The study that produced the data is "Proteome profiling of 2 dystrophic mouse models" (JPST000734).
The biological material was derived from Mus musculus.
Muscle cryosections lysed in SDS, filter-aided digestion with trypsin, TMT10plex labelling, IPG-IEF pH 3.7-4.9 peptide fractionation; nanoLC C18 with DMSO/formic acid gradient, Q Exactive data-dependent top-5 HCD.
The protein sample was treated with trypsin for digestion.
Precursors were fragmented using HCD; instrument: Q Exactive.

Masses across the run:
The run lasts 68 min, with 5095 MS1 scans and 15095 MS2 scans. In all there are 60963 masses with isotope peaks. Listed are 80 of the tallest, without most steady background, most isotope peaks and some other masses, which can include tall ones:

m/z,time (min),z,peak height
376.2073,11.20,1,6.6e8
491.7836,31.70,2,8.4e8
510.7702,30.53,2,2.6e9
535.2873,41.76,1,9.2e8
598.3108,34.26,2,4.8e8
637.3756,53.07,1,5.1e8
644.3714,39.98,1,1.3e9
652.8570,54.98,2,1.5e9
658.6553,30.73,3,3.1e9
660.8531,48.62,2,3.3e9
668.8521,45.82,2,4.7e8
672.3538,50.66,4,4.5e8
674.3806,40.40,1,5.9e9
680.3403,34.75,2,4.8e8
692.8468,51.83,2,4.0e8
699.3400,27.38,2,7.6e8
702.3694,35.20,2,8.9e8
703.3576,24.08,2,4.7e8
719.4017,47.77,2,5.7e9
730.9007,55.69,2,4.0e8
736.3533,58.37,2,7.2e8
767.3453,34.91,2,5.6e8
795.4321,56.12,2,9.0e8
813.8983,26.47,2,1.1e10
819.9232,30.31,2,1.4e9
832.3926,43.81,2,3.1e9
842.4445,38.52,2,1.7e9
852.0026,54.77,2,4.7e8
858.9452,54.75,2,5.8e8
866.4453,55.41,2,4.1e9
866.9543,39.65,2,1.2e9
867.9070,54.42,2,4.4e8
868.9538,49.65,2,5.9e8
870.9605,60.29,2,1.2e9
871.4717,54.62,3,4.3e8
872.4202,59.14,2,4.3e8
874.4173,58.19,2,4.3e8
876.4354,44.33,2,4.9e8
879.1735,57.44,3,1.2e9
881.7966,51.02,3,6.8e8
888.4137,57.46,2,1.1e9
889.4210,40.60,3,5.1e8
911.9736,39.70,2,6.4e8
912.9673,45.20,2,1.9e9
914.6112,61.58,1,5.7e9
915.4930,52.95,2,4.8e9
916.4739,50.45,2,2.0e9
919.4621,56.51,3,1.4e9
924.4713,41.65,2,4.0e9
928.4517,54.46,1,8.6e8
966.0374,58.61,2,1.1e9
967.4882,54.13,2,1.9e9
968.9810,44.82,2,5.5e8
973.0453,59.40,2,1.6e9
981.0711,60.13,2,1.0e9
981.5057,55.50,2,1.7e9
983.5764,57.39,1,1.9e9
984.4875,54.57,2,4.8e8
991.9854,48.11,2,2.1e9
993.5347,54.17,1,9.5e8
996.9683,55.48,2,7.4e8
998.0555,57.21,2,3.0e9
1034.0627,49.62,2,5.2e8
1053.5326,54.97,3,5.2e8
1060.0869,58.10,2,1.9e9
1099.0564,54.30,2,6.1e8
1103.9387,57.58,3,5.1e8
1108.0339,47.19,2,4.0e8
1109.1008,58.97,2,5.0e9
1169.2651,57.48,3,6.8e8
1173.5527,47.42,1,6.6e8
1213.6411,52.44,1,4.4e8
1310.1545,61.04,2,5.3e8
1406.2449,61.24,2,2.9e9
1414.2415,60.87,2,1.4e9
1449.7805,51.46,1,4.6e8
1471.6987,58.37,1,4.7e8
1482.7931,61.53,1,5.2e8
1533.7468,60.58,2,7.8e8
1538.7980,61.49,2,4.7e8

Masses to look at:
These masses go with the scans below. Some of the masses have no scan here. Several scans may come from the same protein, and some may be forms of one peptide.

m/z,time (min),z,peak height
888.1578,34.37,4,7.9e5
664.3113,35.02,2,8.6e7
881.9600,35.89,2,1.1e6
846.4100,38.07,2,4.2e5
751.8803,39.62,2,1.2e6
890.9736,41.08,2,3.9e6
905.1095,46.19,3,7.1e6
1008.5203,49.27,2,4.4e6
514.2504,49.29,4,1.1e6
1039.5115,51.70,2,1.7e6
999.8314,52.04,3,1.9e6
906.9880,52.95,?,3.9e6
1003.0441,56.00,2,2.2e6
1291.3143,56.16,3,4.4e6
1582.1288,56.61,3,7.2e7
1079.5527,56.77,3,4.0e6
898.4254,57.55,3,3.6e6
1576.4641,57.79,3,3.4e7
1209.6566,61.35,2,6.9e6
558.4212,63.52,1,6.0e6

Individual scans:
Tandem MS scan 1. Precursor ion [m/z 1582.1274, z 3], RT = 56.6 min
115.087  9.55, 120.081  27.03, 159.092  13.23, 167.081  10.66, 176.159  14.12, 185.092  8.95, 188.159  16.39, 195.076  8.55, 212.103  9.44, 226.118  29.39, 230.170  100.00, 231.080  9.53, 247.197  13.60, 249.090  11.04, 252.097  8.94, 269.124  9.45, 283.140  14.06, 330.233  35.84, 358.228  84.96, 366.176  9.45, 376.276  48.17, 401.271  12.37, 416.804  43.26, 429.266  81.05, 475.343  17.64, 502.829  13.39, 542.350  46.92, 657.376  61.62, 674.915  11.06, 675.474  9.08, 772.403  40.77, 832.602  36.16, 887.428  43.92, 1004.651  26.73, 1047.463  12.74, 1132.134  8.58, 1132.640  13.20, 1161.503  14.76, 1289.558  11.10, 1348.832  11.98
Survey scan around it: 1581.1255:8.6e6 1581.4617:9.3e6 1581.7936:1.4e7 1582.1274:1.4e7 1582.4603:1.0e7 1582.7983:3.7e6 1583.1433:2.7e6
Fragment matches: 376.276 y1 +K(+229.16), 475.343 y2 +V, 832.602 y3 +K(+229.16), 416.804 y3^2, 1004.651 y5 +GD, 502.829 y5^2, 1132.134 y17^2, 358.228 b1 +(+229.16)-Q, 429.266 b2 +A, 542.350 b3 +I, 657.376 b4 +D, 772.403 b5 +D, 887.428 b6 +D, 1047.463 b7 +C(+57.02), 1161.503 b8 +N, 1289.558 b9 +Q, 330.233 a1, 401.271 a2, 226.118 int PQ, 231.080 int M(+15.99)T-H2O, 249.090 int M(+15.99)T, 283.140 int PQG, 120.081 imm(F), 159.092 imm(W), 230.170 cleaved tag, 1132.640 y17^2 isotope
Candidate: (+229.16)-QAIDDDC(+57.02)NQTGQM(+15.99)TAGLLDWPQGTFASQVTLEGDK(+229.16)VK(+229.16) as its M+3 isotope, uncertain; alternatively (+229.16)-QAIDDDC(+57.02)NQTGQMTAGLLDW(+15.99)PQGTFASQVTLEGDK(+229.16)VK(+229.16) as its M+3 isotope, outside chance; alternatively (+229.16)-QAIDDDC(+57.02)NQTGQM(+15.99)TAGLLDWPQ(+0.98)GTFASQVTLEGDK(+229.16)VK(+229.16) as its M+2 isotope, outside chance; alternatively (+229.16)-QAIDDDC(+57.02)NQTGQM(+15.99)TAGLLDWPQGTFASQ(+0.98)VTLEGDK(+229.16)VK(+229.16) as its M+2 isotope, outside chance

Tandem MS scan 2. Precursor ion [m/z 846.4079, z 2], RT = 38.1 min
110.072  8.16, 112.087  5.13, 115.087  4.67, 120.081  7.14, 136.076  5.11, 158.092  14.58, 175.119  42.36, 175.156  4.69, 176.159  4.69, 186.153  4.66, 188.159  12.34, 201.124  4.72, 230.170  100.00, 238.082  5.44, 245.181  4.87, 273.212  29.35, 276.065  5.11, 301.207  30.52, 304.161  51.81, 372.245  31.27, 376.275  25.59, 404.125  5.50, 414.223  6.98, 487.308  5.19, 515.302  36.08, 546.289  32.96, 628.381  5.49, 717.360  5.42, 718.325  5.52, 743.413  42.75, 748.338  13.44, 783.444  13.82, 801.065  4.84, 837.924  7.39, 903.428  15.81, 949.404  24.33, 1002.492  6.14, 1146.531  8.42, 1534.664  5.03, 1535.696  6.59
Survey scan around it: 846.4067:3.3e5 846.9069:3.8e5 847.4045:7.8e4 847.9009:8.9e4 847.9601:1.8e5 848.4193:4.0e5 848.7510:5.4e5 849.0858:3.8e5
Fragment matches: 175.119 y1 +R, 304.161 y2 +E, 546.289 y4 +IE, 949.404 y7 +C(+57.02)QD, 301.207 b1 +(+229.16)-A, 372.245 b2 +A, 515.302 b3 +E(+14.02), 628.381 b4 +I, 743.413 b5 +D, 1146.531 b8 +C(+57.02)QD, 158.092 y1-NH3, 273.212 a1, 487.308 a3, 276.065 int DC(+57.02), 404.125 int DC(+57.02)Q, 112.087 imm(R-NH3), 230.170 cleaved tag
Candidate: (+229.16)-AAE(+14.02)IDC(+57.02)QDIEER, probable

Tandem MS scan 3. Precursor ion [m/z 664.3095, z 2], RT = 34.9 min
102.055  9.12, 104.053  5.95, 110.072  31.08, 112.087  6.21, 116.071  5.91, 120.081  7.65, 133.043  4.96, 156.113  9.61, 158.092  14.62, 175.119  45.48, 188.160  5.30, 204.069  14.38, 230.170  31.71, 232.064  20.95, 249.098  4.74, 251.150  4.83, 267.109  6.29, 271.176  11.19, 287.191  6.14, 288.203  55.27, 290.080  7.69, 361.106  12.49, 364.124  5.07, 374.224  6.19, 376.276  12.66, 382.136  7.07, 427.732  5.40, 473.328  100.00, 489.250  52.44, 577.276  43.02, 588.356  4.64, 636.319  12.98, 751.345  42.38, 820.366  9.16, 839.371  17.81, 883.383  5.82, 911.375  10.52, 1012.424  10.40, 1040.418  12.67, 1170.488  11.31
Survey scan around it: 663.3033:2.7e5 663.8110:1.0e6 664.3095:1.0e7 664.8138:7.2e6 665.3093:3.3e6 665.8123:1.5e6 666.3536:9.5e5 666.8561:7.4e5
Fragment matches: 175.119 y1 +R, 288.203 y2 +L, 577.276 y4 +C(+57.02)E, 839.371 y6 +FD, 287.191 b1 +(+229.16)-G, 374.224 b2 +S, 489.250 b3 +D, 636.319 b4 +F, 751.345 b5 +D, 911.375 b6 +C(+57.02), 1040.418 b7 +E, 158.092 y1-NH3, 271.176 y2-NH3, 883.383 a6, 1012.424 a7, 290.080 int C(+57.02)E, 102.055 imm(E), 112.087 imm(R-NH3), 120.081 imm(F), 133.043 imm(C(cam)), 230.170 cleaved tag
Candidate: (+229.16)-GSDFDC(+57.02)ELR, secure

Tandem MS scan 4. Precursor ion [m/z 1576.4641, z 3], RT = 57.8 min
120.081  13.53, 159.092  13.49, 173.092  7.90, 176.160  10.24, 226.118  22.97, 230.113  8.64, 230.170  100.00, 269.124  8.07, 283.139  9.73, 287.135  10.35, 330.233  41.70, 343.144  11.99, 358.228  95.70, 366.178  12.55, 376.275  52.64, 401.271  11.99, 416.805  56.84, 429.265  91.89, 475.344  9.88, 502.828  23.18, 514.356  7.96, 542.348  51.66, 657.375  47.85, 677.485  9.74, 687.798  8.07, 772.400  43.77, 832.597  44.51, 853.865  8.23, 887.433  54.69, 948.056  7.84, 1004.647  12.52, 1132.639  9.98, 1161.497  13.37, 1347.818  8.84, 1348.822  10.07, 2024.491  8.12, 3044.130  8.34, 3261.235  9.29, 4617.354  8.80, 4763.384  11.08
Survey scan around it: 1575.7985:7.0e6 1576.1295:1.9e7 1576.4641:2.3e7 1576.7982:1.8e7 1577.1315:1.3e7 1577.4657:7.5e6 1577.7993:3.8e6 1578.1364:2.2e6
Fragment matches: 376.275 y1 +K(+229.16), 475.344 y2 +V, 832.597 y3 +K(+229.16), 416.805 y3^2, 1004.647 y5 +GD, 502.828 y5^2, 1347.818 y8 +TLE, 358.228 b1 +(+229.16)-Q, 429.265 b2 +A, 542.348 b3 +I, 657.375 b4 +D, 772.400 b5 +D, 887.433 b6 +D, 1161.497 b8 +C(+57.02)N, 330.233 a1, 401.271 a2, 514.356 a3, 173.092 int TA, 226.118 int PQ, 230.113 int QT, 269.124 int QTG-H2O, 283.139 int PQG, 287.135 int QTG, 120.081 imm(F), 159.092 imm(W), 230.170 cleaved tag, 1348.822 y8 isotope
Candidate: (+229.16)-QAIDDDC(+57.02)NQTGQMTAGLLDWPQGTFASQVTLEGDK(+229.16)VK(+229.16) as its M+2 isotope, probable

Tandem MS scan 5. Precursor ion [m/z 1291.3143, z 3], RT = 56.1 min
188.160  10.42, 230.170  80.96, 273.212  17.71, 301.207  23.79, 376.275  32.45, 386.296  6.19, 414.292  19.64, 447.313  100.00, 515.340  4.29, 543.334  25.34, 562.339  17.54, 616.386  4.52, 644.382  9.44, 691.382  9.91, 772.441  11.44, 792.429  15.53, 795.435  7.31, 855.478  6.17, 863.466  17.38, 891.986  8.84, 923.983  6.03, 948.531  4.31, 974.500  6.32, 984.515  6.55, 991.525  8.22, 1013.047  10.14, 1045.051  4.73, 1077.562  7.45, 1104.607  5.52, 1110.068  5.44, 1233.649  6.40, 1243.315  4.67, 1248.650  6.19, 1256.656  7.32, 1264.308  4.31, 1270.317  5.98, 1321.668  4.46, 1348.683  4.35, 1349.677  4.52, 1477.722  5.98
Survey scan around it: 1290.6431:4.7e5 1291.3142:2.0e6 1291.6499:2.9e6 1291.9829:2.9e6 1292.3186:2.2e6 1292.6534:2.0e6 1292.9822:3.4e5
Fragment matches: 376.275 y1 +K(+229.16), 447.313 y2 +A, 562.339 y3 +D, 691.382 y4 +E, 792.429 y5 +T, 863.466 y6 +A, 991.525 y7 +Q, 1104.607 y8 +L, 1233.649 y9 +E, 1348.683 y10 +D, 1477.722 y11 +E, 301.207 b1 +(+229.16)-A, 414.292 b2 +L, 543.334 b3 +E, 644.382 b4 +T, 772.441 b5 +Q, 974.500 y7-NH3, 855.478 b6-CH4SO, 984.515 b7-CH4SO, 273.212 a1, 386.296 a2, 515.340 a3, 616.386 a4, 230.170 cleaved tag, 1349.677 y10 isotope
Candidate: (+229.16)-ALETQM(+15.99)EEM(+15.99)K(+229.16)TQLEELEDELQATEDAK(+229.16), secure

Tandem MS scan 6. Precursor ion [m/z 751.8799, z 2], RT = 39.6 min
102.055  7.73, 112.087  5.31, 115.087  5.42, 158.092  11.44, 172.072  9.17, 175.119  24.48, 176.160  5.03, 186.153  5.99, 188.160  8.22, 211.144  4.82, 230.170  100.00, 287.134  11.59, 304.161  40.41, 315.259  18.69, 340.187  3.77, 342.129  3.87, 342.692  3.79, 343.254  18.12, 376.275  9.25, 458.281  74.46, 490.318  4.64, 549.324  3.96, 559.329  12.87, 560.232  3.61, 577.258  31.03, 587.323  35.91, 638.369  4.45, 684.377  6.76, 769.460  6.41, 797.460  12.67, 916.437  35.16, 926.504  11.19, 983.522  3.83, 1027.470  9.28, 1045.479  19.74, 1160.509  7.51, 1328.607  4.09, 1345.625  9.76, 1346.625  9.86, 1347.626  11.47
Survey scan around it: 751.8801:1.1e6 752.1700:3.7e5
Fragment matches: no ion series assigned
Candidate: no reliable match

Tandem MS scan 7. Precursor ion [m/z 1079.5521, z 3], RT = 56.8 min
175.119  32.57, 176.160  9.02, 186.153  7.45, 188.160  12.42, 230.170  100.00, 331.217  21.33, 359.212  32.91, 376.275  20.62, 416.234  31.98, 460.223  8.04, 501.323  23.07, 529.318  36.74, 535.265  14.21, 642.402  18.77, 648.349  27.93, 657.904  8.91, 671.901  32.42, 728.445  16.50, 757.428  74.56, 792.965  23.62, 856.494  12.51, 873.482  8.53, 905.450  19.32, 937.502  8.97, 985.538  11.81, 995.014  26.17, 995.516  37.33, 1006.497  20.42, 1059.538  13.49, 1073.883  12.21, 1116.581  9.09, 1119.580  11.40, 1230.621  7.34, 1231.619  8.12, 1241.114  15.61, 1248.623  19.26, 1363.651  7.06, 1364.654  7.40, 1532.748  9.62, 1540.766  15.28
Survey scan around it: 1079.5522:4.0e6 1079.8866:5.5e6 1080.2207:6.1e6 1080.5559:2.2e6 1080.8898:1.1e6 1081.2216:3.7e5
Fragment matches: 175.119 y1 +R, 535.265 y4 +SC(+57.02)L, 648.349 y5 +I, 905.450 y8 +GAE, 1006.497 y9 +T, 1119.580 y10 +L, 1248.623 y11 +E, 1363.651 y12 +D, 359.212 b1 +(+229.16)-E, 416.234 b2 +G, 529.318 b3 +L, 642.402 b4 +L, 757.428 b5 +D, 856.494 b6 +V, 985.538 b7 +E, 671.901 b8^2 +K(+229.16), 728.445 b9^2 +L, 792.965 b10^2 +E, 937.502 b12^2 +C(+57.02)E, 995.014 b13^2 +D, 1059.538 b14^2 +E, 1230.621 b18^2, 331.217 a1, 501.323 a3, 1073.883 precursor-NH3^3, 230.170 cleaved tag, 995.516 b13^2 isotope, 1364.654 y12 isotope
Candidate: (+229.16)-EGLLDVEK(+229.16)LEC(+57.02)EDELTGAEISC(+57.02)LR, secure

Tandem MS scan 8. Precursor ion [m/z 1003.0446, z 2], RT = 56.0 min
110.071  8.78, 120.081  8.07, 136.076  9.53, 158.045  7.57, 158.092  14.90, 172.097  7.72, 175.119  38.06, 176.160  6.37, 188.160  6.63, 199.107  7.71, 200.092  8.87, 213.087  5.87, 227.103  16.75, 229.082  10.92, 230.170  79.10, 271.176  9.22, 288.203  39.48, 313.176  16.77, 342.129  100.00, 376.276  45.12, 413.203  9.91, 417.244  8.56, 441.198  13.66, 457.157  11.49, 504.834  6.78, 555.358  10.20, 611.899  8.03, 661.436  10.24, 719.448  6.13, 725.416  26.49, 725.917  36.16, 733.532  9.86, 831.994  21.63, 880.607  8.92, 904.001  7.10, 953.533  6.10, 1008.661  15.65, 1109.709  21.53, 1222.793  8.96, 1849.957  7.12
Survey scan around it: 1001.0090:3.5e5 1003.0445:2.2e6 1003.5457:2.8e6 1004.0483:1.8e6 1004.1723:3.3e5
Fragment matches: 175.119 y1 +R, 288.203 y2 +L, 417.244 y3 +E, 158.092 y1-NH3, 271.176 y2-NH3, 120.081 imm(F), 230.170 cleaved tag
Candidate: (+229.16)-VLAGDK(+100.02)NFITAEELR, outside chance

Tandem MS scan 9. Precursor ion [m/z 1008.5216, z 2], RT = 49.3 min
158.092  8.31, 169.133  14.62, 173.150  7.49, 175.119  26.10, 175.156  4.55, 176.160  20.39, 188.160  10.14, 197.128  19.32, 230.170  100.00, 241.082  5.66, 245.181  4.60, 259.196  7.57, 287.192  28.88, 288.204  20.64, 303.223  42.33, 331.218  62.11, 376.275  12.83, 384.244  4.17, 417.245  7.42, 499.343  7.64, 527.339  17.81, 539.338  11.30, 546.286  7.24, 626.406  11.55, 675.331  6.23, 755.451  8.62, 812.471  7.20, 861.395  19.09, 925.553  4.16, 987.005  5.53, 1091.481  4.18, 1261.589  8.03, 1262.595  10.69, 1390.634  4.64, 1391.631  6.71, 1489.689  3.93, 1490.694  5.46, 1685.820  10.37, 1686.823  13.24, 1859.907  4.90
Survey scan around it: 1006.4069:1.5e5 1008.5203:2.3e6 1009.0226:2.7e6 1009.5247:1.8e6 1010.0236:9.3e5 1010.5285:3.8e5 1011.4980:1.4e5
Fragment matches: 175.119 y1 +R, 288.204 y2 +L, 417.245 y3 +E, 546.286 y4 +E, 675.331 y5 +E, 861.395 y7 +GE, 1091.481 y9 +TE, 1261.589 y11 +GL, 1390.634 y12 +E, 1489.689 y13 +V, 1685.820 y15 +PV, 331.218 b1 +(+229.16)-T, 527.339 b3 +PV, 626.406 b4 +V, 755.451 b5 +E, 812.471 b6 +G, 925.553 b7 +L, 158.092 y1-NH3, 303.223 a1, 499.343 a3, 169.133 int PV-CO, 197.128 int PV, 230.170 cleaved tag, 1262.595 y11 isotope, 1391.631 y12 isotope, 1490.694 y13 isotope, 1686.823 y15 isotope
Candidate: (+229.16)-TPVVEGLTEGEEEELR, secure

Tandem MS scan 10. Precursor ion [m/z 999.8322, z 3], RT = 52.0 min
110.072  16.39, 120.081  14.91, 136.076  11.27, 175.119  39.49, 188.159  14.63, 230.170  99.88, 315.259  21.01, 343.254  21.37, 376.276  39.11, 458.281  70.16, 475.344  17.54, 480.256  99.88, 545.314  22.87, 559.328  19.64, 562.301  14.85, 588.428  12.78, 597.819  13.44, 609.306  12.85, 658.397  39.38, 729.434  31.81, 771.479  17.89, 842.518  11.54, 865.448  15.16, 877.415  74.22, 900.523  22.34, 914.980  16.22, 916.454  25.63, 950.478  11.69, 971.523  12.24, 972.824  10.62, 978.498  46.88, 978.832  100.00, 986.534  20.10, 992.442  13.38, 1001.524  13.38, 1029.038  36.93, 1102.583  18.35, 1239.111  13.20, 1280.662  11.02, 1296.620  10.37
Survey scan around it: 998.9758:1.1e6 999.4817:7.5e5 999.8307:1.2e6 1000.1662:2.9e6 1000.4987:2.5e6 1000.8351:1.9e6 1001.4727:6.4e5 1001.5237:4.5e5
Fragment matches: 175.119 y1 +R, 480.256 y4 +SFA, 343.254 b1 +(+229.16)-I, 458.281 b2 +D, 545.314 b3 +S, 658.397 b4 +L, 771.479 b5 +L, 900.523 b6 +E, 1102.583 b8 +SD, 865.448 b13^2, 914.980 b14^2 +V, 971.523 b15^2 +L, 1029.038 b16^2 +D, 877.415 y8-CH4SO, 992.442 y9-CH4SO, 315.259 a1, 978.498 precursor-CH4SO^3, 120.081 imm(F), 230.170 cleaved tag, 978.832 precursor-CH4SO^3 isotope
Candidate: (+229.16)-IDSLLESDRQQSQVLDAM(+15.99)QDSFAR, secure

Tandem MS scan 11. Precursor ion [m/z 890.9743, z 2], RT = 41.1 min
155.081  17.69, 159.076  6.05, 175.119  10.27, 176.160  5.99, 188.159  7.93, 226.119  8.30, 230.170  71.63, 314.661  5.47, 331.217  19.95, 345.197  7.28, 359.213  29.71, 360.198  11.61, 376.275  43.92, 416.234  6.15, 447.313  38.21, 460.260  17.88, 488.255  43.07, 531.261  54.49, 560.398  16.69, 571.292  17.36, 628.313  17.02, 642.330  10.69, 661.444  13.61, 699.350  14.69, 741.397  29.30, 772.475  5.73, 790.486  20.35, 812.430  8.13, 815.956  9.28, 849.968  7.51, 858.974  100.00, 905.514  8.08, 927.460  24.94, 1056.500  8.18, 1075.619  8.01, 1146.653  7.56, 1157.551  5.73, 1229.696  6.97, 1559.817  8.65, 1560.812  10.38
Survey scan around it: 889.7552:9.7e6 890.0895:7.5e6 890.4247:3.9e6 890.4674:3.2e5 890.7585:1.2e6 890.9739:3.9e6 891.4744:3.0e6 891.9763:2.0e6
Fragment matches: 376.275 y1 +K(+229.16), 447.313 y2 +A, 560.398 y3 +I, 661.444 y4 +T, 790.486 y5 +E, 905.514 y6 +D, 1075.619 y8 +GL, 1146.653 y9 +A, 359.213 b1 +(+229.16)-E, 488.255 b2 +E, 772.475 y5-H2O, 1229.696 y10-CH4SO, 571.292 b3-CH4SO, 642.330 b4-CH4SO, 699.350 b5-CH4SO, 812.430 b6-CH4SO, 927.460 b7-CH4SO, 1056.500 b8-CH4SO, 1157.551 b9-CH4SO, 331.217 a1, 460.260 a2, 858.974 precursor-CH4SO^2, 230.170 cleaved tag
Candidate: (+229.16)-EEM(+15.99)AGLDETIAK(+229.16), secure

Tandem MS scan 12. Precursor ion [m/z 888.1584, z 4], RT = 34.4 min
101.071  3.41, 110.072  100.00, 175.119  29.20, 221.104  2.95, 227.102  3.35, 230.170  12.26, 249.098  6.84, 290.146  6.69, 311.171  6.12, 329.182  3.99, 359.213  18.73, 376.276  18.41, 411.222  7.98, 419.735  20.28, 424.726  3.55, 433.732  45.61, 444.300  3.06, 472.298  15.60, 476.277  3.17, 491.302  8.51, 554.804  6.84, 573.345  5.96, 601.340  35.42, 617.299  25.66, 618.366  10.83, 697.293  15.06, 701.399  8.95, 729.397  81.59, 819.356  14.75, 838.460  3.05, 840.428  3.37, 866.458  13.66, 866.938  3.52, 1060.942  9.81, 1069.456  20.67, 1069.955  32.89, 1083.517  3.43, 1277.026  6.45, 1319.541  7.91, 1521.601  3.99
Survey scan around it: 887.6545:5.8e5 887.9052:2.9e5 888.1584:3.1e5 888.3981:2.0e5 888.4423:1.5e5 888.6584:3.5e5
Fragment matches: 175.119 y1 +R, 290.146 y2 +D, 617.299 y5 +VNN, 819.356 y7 +SD, 1069.456 y18^2, 359.213 b1 +(+229.16)-E, 472.298 b2 +L, 601.340 b3 +E, 729.397 b4 +Q, 866.458 b5 +H, 433.732 b5^2, 1060.942 y18-NH3^2, 424.726 b5-H2O^2, 444.300 a2, 573.345 a3, 701.399 a4, 838.460 a5, 227.102 int PE, 101.071 imm(Q), 110.072 imm(H), 230.170 cleaved tag, 1069.955 y18^2 isotope
Candidate: (+229.16)-ELEQHIQTSDPENFQSEERSDSDVNNDR as its M+2 isotope, probable

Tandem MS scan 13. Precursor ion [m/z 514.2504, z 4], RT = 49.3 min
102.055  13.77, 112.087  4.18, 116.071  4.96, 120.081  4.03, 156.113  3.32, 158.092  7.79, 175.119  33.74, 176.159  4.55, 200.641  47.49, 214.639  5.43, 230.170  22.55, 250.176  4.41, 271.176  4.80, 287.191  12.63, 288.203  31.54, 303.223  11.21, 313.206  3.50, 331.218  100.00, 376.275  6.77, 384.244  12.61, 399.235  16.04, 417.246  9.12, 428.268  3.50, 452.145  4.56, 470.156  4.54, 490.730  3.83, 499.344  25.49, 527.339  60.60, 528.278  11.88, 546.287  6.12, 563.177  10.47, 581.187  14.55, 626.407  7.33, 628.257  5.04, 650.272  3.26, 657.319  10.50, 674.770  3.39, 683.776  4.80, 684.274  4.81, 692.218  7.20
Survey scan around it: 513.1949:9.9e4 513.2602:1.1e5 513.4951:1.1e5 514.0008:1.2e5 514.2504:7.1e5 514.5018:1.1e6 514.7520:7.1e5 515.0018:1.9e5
Compared with scan 9, the neutral mass is about 37.94 Da heavier. Shared peaks include that scan's b1, b3, b4, y1, y2, y3 and y4.
Fragment matches: 175.119 y1 +R, 288.203 y2 +L, 417.246 y3 +E, 546.287 y4 +E, 650.272 y11^2, 331.218 b1 +(+229.16)-T, 428.268 b2 +P, 527.339 b3 +V, 626.407 b4 +V, 158.092 y1-NH3, 271.176 y2-NH3, 399.235 y3-H2O, 528.278 y4-H2O, 657.319 y5-H2O, 303.223 a1, 499.344 a3, 102.055 imm(E), 112.087 imm(R-NH3), 230.170 cleaved tag
Candidate: (+229.16)-TPVVEGLTEGEEEELR + a calcium ion in place of two protons (+37.947 Da) (site open), probable

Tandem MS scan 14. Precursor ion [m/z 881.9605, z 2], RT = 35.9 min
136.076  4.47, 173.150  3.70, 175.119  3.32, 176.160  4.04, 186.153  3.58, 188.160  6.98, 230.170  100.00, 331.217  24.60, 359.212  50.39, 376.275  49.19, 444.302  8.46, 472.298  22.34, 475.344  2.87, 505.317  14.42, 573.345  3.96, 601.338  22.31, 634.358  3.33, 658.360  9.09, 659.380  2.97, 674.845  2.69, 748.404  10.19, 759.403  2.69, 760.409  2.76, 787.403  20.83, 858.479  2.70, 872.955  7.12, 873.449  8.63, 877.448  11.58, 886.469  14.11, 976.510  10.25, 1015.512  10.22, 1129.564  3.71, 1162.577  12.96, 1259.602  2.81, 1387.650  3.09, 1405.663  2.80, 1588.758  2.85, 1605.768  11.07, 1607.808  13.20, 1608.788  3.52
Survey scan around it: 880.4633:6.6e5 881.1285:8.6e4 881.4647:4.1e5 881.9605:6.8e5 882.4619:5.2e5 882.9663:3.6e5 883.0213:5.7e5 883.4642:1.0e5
Fragment matches: 376.275 y1 +K(+229.16), 505.317 y2 +Q(+0.98), 634.358 y3 +E, 748.404 y4 +N, 877.448 y5 +E, 976.510 y6 +V, 1162.577 y8 +GE, 359.212 b1 +(+229.16)-E, 472.298 b2 +L, 601.338 b3 +E, 658.360 b4 +G, 787.403 b5 +E, 886.469 b6 +V, 1015.512 b7 +E, 1129.564 b8 +N, 1387.650 b10 +EQ(+0.98), 331.217 a1, 444.302 a2, 573.345 a3, 759.403 a5, 858.479 a6, 872.955 precursor-H2O^2, 873.449 precursor-NH3^2, 230.170 cleaved tag
Candidate: (+229.16)-ELEGEVENEQ(+0.98)K(+229.16), secure

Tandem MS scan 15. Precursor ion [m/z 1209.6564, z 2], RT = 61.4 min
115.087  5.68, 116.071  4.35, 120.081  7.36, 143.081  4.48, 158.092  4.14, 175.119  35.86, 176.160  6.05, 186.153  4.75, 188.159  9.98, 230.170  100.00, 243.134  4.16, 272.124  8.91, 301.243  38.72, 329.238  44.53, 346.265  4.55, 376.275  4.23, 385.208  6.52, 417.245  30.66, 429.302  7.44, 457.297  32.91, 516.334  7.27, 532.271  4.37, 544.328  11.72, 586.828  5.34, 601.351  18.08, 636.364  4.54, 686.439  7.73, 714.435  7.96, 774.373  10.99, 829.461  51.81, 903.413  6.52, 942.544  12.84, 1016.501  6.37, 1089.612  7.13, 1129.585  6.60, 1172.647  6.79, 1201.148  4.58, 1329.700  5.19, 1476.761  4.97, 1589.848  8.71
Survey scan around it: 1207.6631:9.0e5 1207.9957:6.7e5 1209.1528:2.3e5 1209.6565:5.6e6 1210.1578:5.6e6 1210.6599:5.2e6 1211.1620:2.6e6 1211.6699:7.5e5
Fragment matches: 175.119 y1 +R, 417.245 y3 +LE, 532.271 y4 +D, 774.373 y6 +QN, 903.413 y7 +E, 1016.501 y8 +L, 1129.585 y9 +L, 1329.700 y11 +TV, 1476.761 y12 +F, 1589.848 y13 +L, 329.238 b1 +(+229.16)-V, 457.297 b2 +Q, 544.328 b3 +S, 601.351 b4 +G, 714.435 b5 +L, 829.461 b6 +D, 942.544 b7 +L, 1089.612 b8 +F, 158.092 y1-NH3, 1172.647 b9-H2O, 301.243 a1, 429.302 a2, 516.334 a3, 686.439 a5, 1201.148 precursor-NH3^2, 243.134 int LE, 120.081 imm(F), 230.170 cleaved tag
Candidate: (+229.16)-VQSGLDLFTVLLEQNDLER, secure

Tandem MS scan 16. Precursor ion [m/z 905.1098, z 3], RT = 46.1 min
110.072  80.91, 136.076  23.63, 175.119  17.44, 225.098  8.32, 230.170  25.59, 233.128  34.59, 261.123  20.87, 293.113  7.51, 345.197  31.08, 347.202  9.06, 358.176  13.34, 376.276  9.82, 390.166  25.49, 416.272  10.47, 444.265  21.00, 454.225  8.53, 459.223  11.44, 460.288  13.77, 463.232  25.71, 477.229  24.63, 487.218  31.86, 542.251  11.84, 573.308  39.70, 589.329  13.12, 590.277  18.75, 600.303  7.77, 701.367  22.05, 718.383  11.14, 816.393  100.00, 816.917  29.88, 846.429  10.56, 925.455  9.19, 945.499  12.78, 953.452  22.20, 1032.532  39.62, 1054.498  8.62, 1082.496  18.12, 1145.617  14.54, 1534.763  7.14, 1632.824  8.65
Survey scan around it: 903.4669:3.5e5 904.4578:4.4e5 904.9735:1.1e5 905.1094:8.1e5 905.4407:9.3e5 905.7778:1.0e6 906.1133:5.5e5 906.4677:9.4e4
Fragment matches: 175.119 y1 +R, 347.202 y3 +TA, 460.288 y4 +I, 589.329 y5 +E, 846.429 y7 +QE, 945.499 y8 +V, 1032.532 y9 +S, 1145.617 y10 +I, 1534.763 y13 +PYE, 345.197 b1 +(+229.16)-D, 444.265 b2 +V, 573.308 b3 +E, 701.367 b4 +Q, 816.393 b5 +D, 953.452 b6 +H, 477.229 b6^2, 1082.496 b7 +E, 590.277 b8^2 +P, 416.272 a2, 925.455 a6, 1054.498 a7, 233.128 int PY-CO, 261.123 int PY, 293.113 int YE, 358.176 int PPY, 390.166 int PYE, 487.218 int EPPY, 600.303 int PPYEI, 110.072 imm(H), 136.076 imm(Y), 230.170 cleaved tag
Candidate: (+229.16)-DVEQDHEPPYEISVQEEITAR, secure

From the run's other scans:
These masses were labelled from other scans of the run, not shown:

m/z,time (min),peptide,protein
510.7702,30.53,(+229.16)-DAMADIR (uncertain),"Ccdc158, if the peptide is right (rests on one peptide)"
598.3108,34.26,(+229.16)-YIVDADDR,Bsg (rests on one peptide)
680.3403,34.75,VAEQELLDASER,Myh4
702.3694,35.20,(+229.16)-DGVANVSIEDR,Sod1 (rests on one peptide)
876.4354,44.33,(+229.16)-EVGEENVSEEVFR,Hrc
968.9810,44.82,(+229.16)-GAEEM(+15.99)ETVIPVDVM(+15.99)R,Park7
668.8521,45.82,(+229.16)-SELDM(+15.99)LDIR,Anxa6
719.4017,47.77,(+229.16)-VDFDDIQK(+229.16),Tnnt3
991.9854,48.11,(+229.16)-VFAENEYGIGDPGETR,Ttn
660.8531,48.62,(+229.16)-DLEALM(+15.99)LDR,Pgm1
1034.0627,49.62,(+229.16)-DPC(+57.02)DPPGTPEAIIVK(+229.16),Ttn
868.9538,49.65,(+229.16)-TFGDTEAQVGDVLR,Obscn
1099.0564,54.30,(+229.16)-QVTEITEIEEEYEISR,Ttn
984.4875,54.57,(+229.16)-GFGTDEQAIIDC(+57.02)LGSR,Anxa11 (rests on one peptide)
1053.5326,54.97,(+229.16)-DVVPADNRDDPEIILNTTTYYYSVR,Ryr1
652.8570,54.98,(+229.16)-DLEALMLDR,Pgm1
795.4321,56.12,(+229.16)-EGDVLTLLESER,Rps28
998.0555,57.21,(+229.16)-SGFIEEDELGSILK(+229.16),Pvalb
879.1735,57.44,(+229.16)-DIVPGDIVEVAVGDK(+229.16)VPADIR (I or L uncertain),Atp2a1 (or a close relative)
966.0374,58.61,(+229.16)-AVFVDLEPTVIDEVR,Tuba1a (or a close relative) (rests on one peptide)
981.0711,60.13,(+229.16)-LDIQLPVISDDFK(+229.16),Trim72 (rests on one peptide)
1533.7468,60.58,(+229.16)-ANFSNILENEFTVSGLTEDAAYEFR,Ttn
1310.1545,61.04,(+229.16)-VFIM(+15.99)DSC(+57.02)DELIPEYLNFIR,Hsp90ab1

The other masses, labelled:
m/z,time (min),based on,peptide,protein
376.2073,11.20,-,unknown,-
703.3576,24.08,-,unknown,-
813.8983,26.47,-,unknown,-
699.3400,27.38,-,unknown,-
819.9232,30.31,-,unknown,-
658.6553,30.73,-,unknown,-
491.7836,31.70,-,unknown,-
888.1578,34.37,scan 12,(+229.16)-ELEQHIQTSDPENFQSEERSDSDVNNDR as its M+2 isotope,Usp47
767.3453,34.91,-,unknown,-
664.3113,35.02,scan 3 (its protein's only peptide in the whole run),(+229.16)-GSDFDC(+57.02)ELR,Hnrnpk (rests on one peptide)
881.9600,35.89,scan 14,(+229.16)-ELEGEVENEQ(+0.98)K(+229.16),Myh1 (or a close relative)
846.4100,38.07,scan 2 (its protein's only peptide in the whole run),(+229.16)-AAE(+14.02)IDC(+57.02)QDIEER,Sptb (rests on one peptide)
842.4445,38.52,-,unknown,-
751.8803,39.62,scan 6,unknown,-
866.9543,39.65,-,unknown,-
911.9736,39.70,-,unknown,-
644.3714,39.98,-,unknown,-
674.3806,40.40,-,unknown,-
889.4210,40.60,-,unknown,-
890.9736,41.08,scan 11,(+229.16)-EEM(+15.99)AGLDETIAK(+229.16),Myh1 (or a close relative)
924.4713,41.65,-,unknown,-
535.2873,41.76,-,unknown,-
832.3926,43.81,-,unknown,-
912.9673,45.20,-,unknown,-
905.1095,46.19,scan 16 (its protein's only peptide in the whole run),(+229.16)-DVEQDHEPPYEISVQEEITAR,Pank4 (rests on one peptide)
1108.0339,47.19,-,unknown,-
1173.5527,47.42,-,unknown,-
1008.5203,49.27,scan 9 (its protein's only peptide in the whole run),(+229.16)-TPVVEGLTEGEEEELR,Tpd52l2 (rests on one peptide)
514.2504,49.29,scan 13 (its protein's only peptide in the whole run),(+229.16)-TPVVEGLTEGEEEELR + a calcium ion in place of two protons (+37.947 Da) (site open),Tpd52l2 (rests on one peptide)
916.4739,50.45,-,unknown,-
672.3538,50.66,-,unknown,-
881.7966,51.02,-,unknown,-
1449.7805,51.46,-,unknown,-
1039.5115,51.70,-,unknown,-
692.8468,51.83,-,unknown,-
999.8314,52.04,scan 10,(+229.16)-IDSLLESDRQQSQVLDAM(+15.99)QDSFAR,Clu
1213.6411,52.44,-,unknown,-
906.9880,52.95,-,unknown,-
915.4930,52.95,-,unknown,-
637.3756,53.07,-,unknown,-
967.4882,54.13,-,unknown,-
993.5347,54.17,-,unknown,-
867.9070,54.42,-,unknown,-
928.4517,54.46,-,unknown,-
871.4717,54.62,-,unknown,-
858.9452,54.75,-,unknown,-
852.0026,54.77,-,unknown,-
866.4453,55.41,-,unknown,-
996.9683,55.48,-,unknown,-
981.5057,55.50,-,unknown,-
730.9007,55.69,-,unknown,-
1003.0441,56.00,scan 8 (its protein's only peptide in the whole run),(+229.16)-VLAGDK(+100.02)NFITAEELR (only a guess),"Actn4, if the peptide is right (rests on one peptide)"
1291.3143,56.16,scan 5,(+229.16)-ALETQM(+15.99)EEM(+15.99)K(+229.16)TQLEELEDELQATEDAK(+229.16),a variant or close relative of Myh11
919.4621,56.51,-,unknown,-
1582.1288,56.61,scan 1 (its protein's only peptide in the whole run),(+229.16)-QAIDDDC(+57.02)NQTGQM(+15.99)TAGLLDWPQGTFASQVTLEGDK(+229.16)VK(+229.16) as its M+3 isotope (only a guess),"Etfb, if the peptide is right (rests on one peptide)"
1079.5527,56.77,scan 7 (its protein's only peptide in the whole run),(+229.16)-EGLLDVEK(+229.16)LEC(+57.02)EDELTGAEISC(+57.02)LR,Gucy1b1 (rests on one peptide)
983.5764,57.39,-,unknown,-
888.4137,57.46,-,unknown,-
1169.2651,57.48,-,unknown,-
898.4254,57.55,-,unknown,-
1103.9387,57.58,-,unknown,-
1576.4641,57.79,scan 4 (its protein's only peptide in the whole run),(+229.16)-QAIDDDC(+57.02)NQTGQMTAGLLDWPQGTFASQVTLEGDK(+229.16)VK(+229.16) as its M+2 isotope,Etfb (rests on one peptide)
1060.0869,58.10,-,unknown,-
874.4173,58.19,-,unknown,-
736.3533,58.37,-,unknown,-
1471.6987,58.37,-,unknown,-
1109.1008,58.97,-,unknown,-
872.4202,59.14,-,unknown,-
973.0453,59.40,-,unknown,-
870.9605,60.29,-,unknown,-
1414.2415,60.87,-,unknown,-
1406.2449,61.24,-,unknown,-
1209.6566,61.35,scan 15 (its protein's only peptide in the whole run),(+229.16)-VQSGLDLFTVLLEQNDLER,Fadd (rests on one peptide)
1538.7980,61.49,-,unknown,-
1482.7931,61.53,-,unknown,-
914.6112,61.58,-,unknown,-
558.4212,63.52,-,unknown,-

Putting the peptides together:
- Scans 11 and 14: 2 peptides of Myosin-1 (Myh1, Q5SX40). These scans cover residues 987-998 and 1828-1838 of its 1942 residues. Each could also come from a close relative.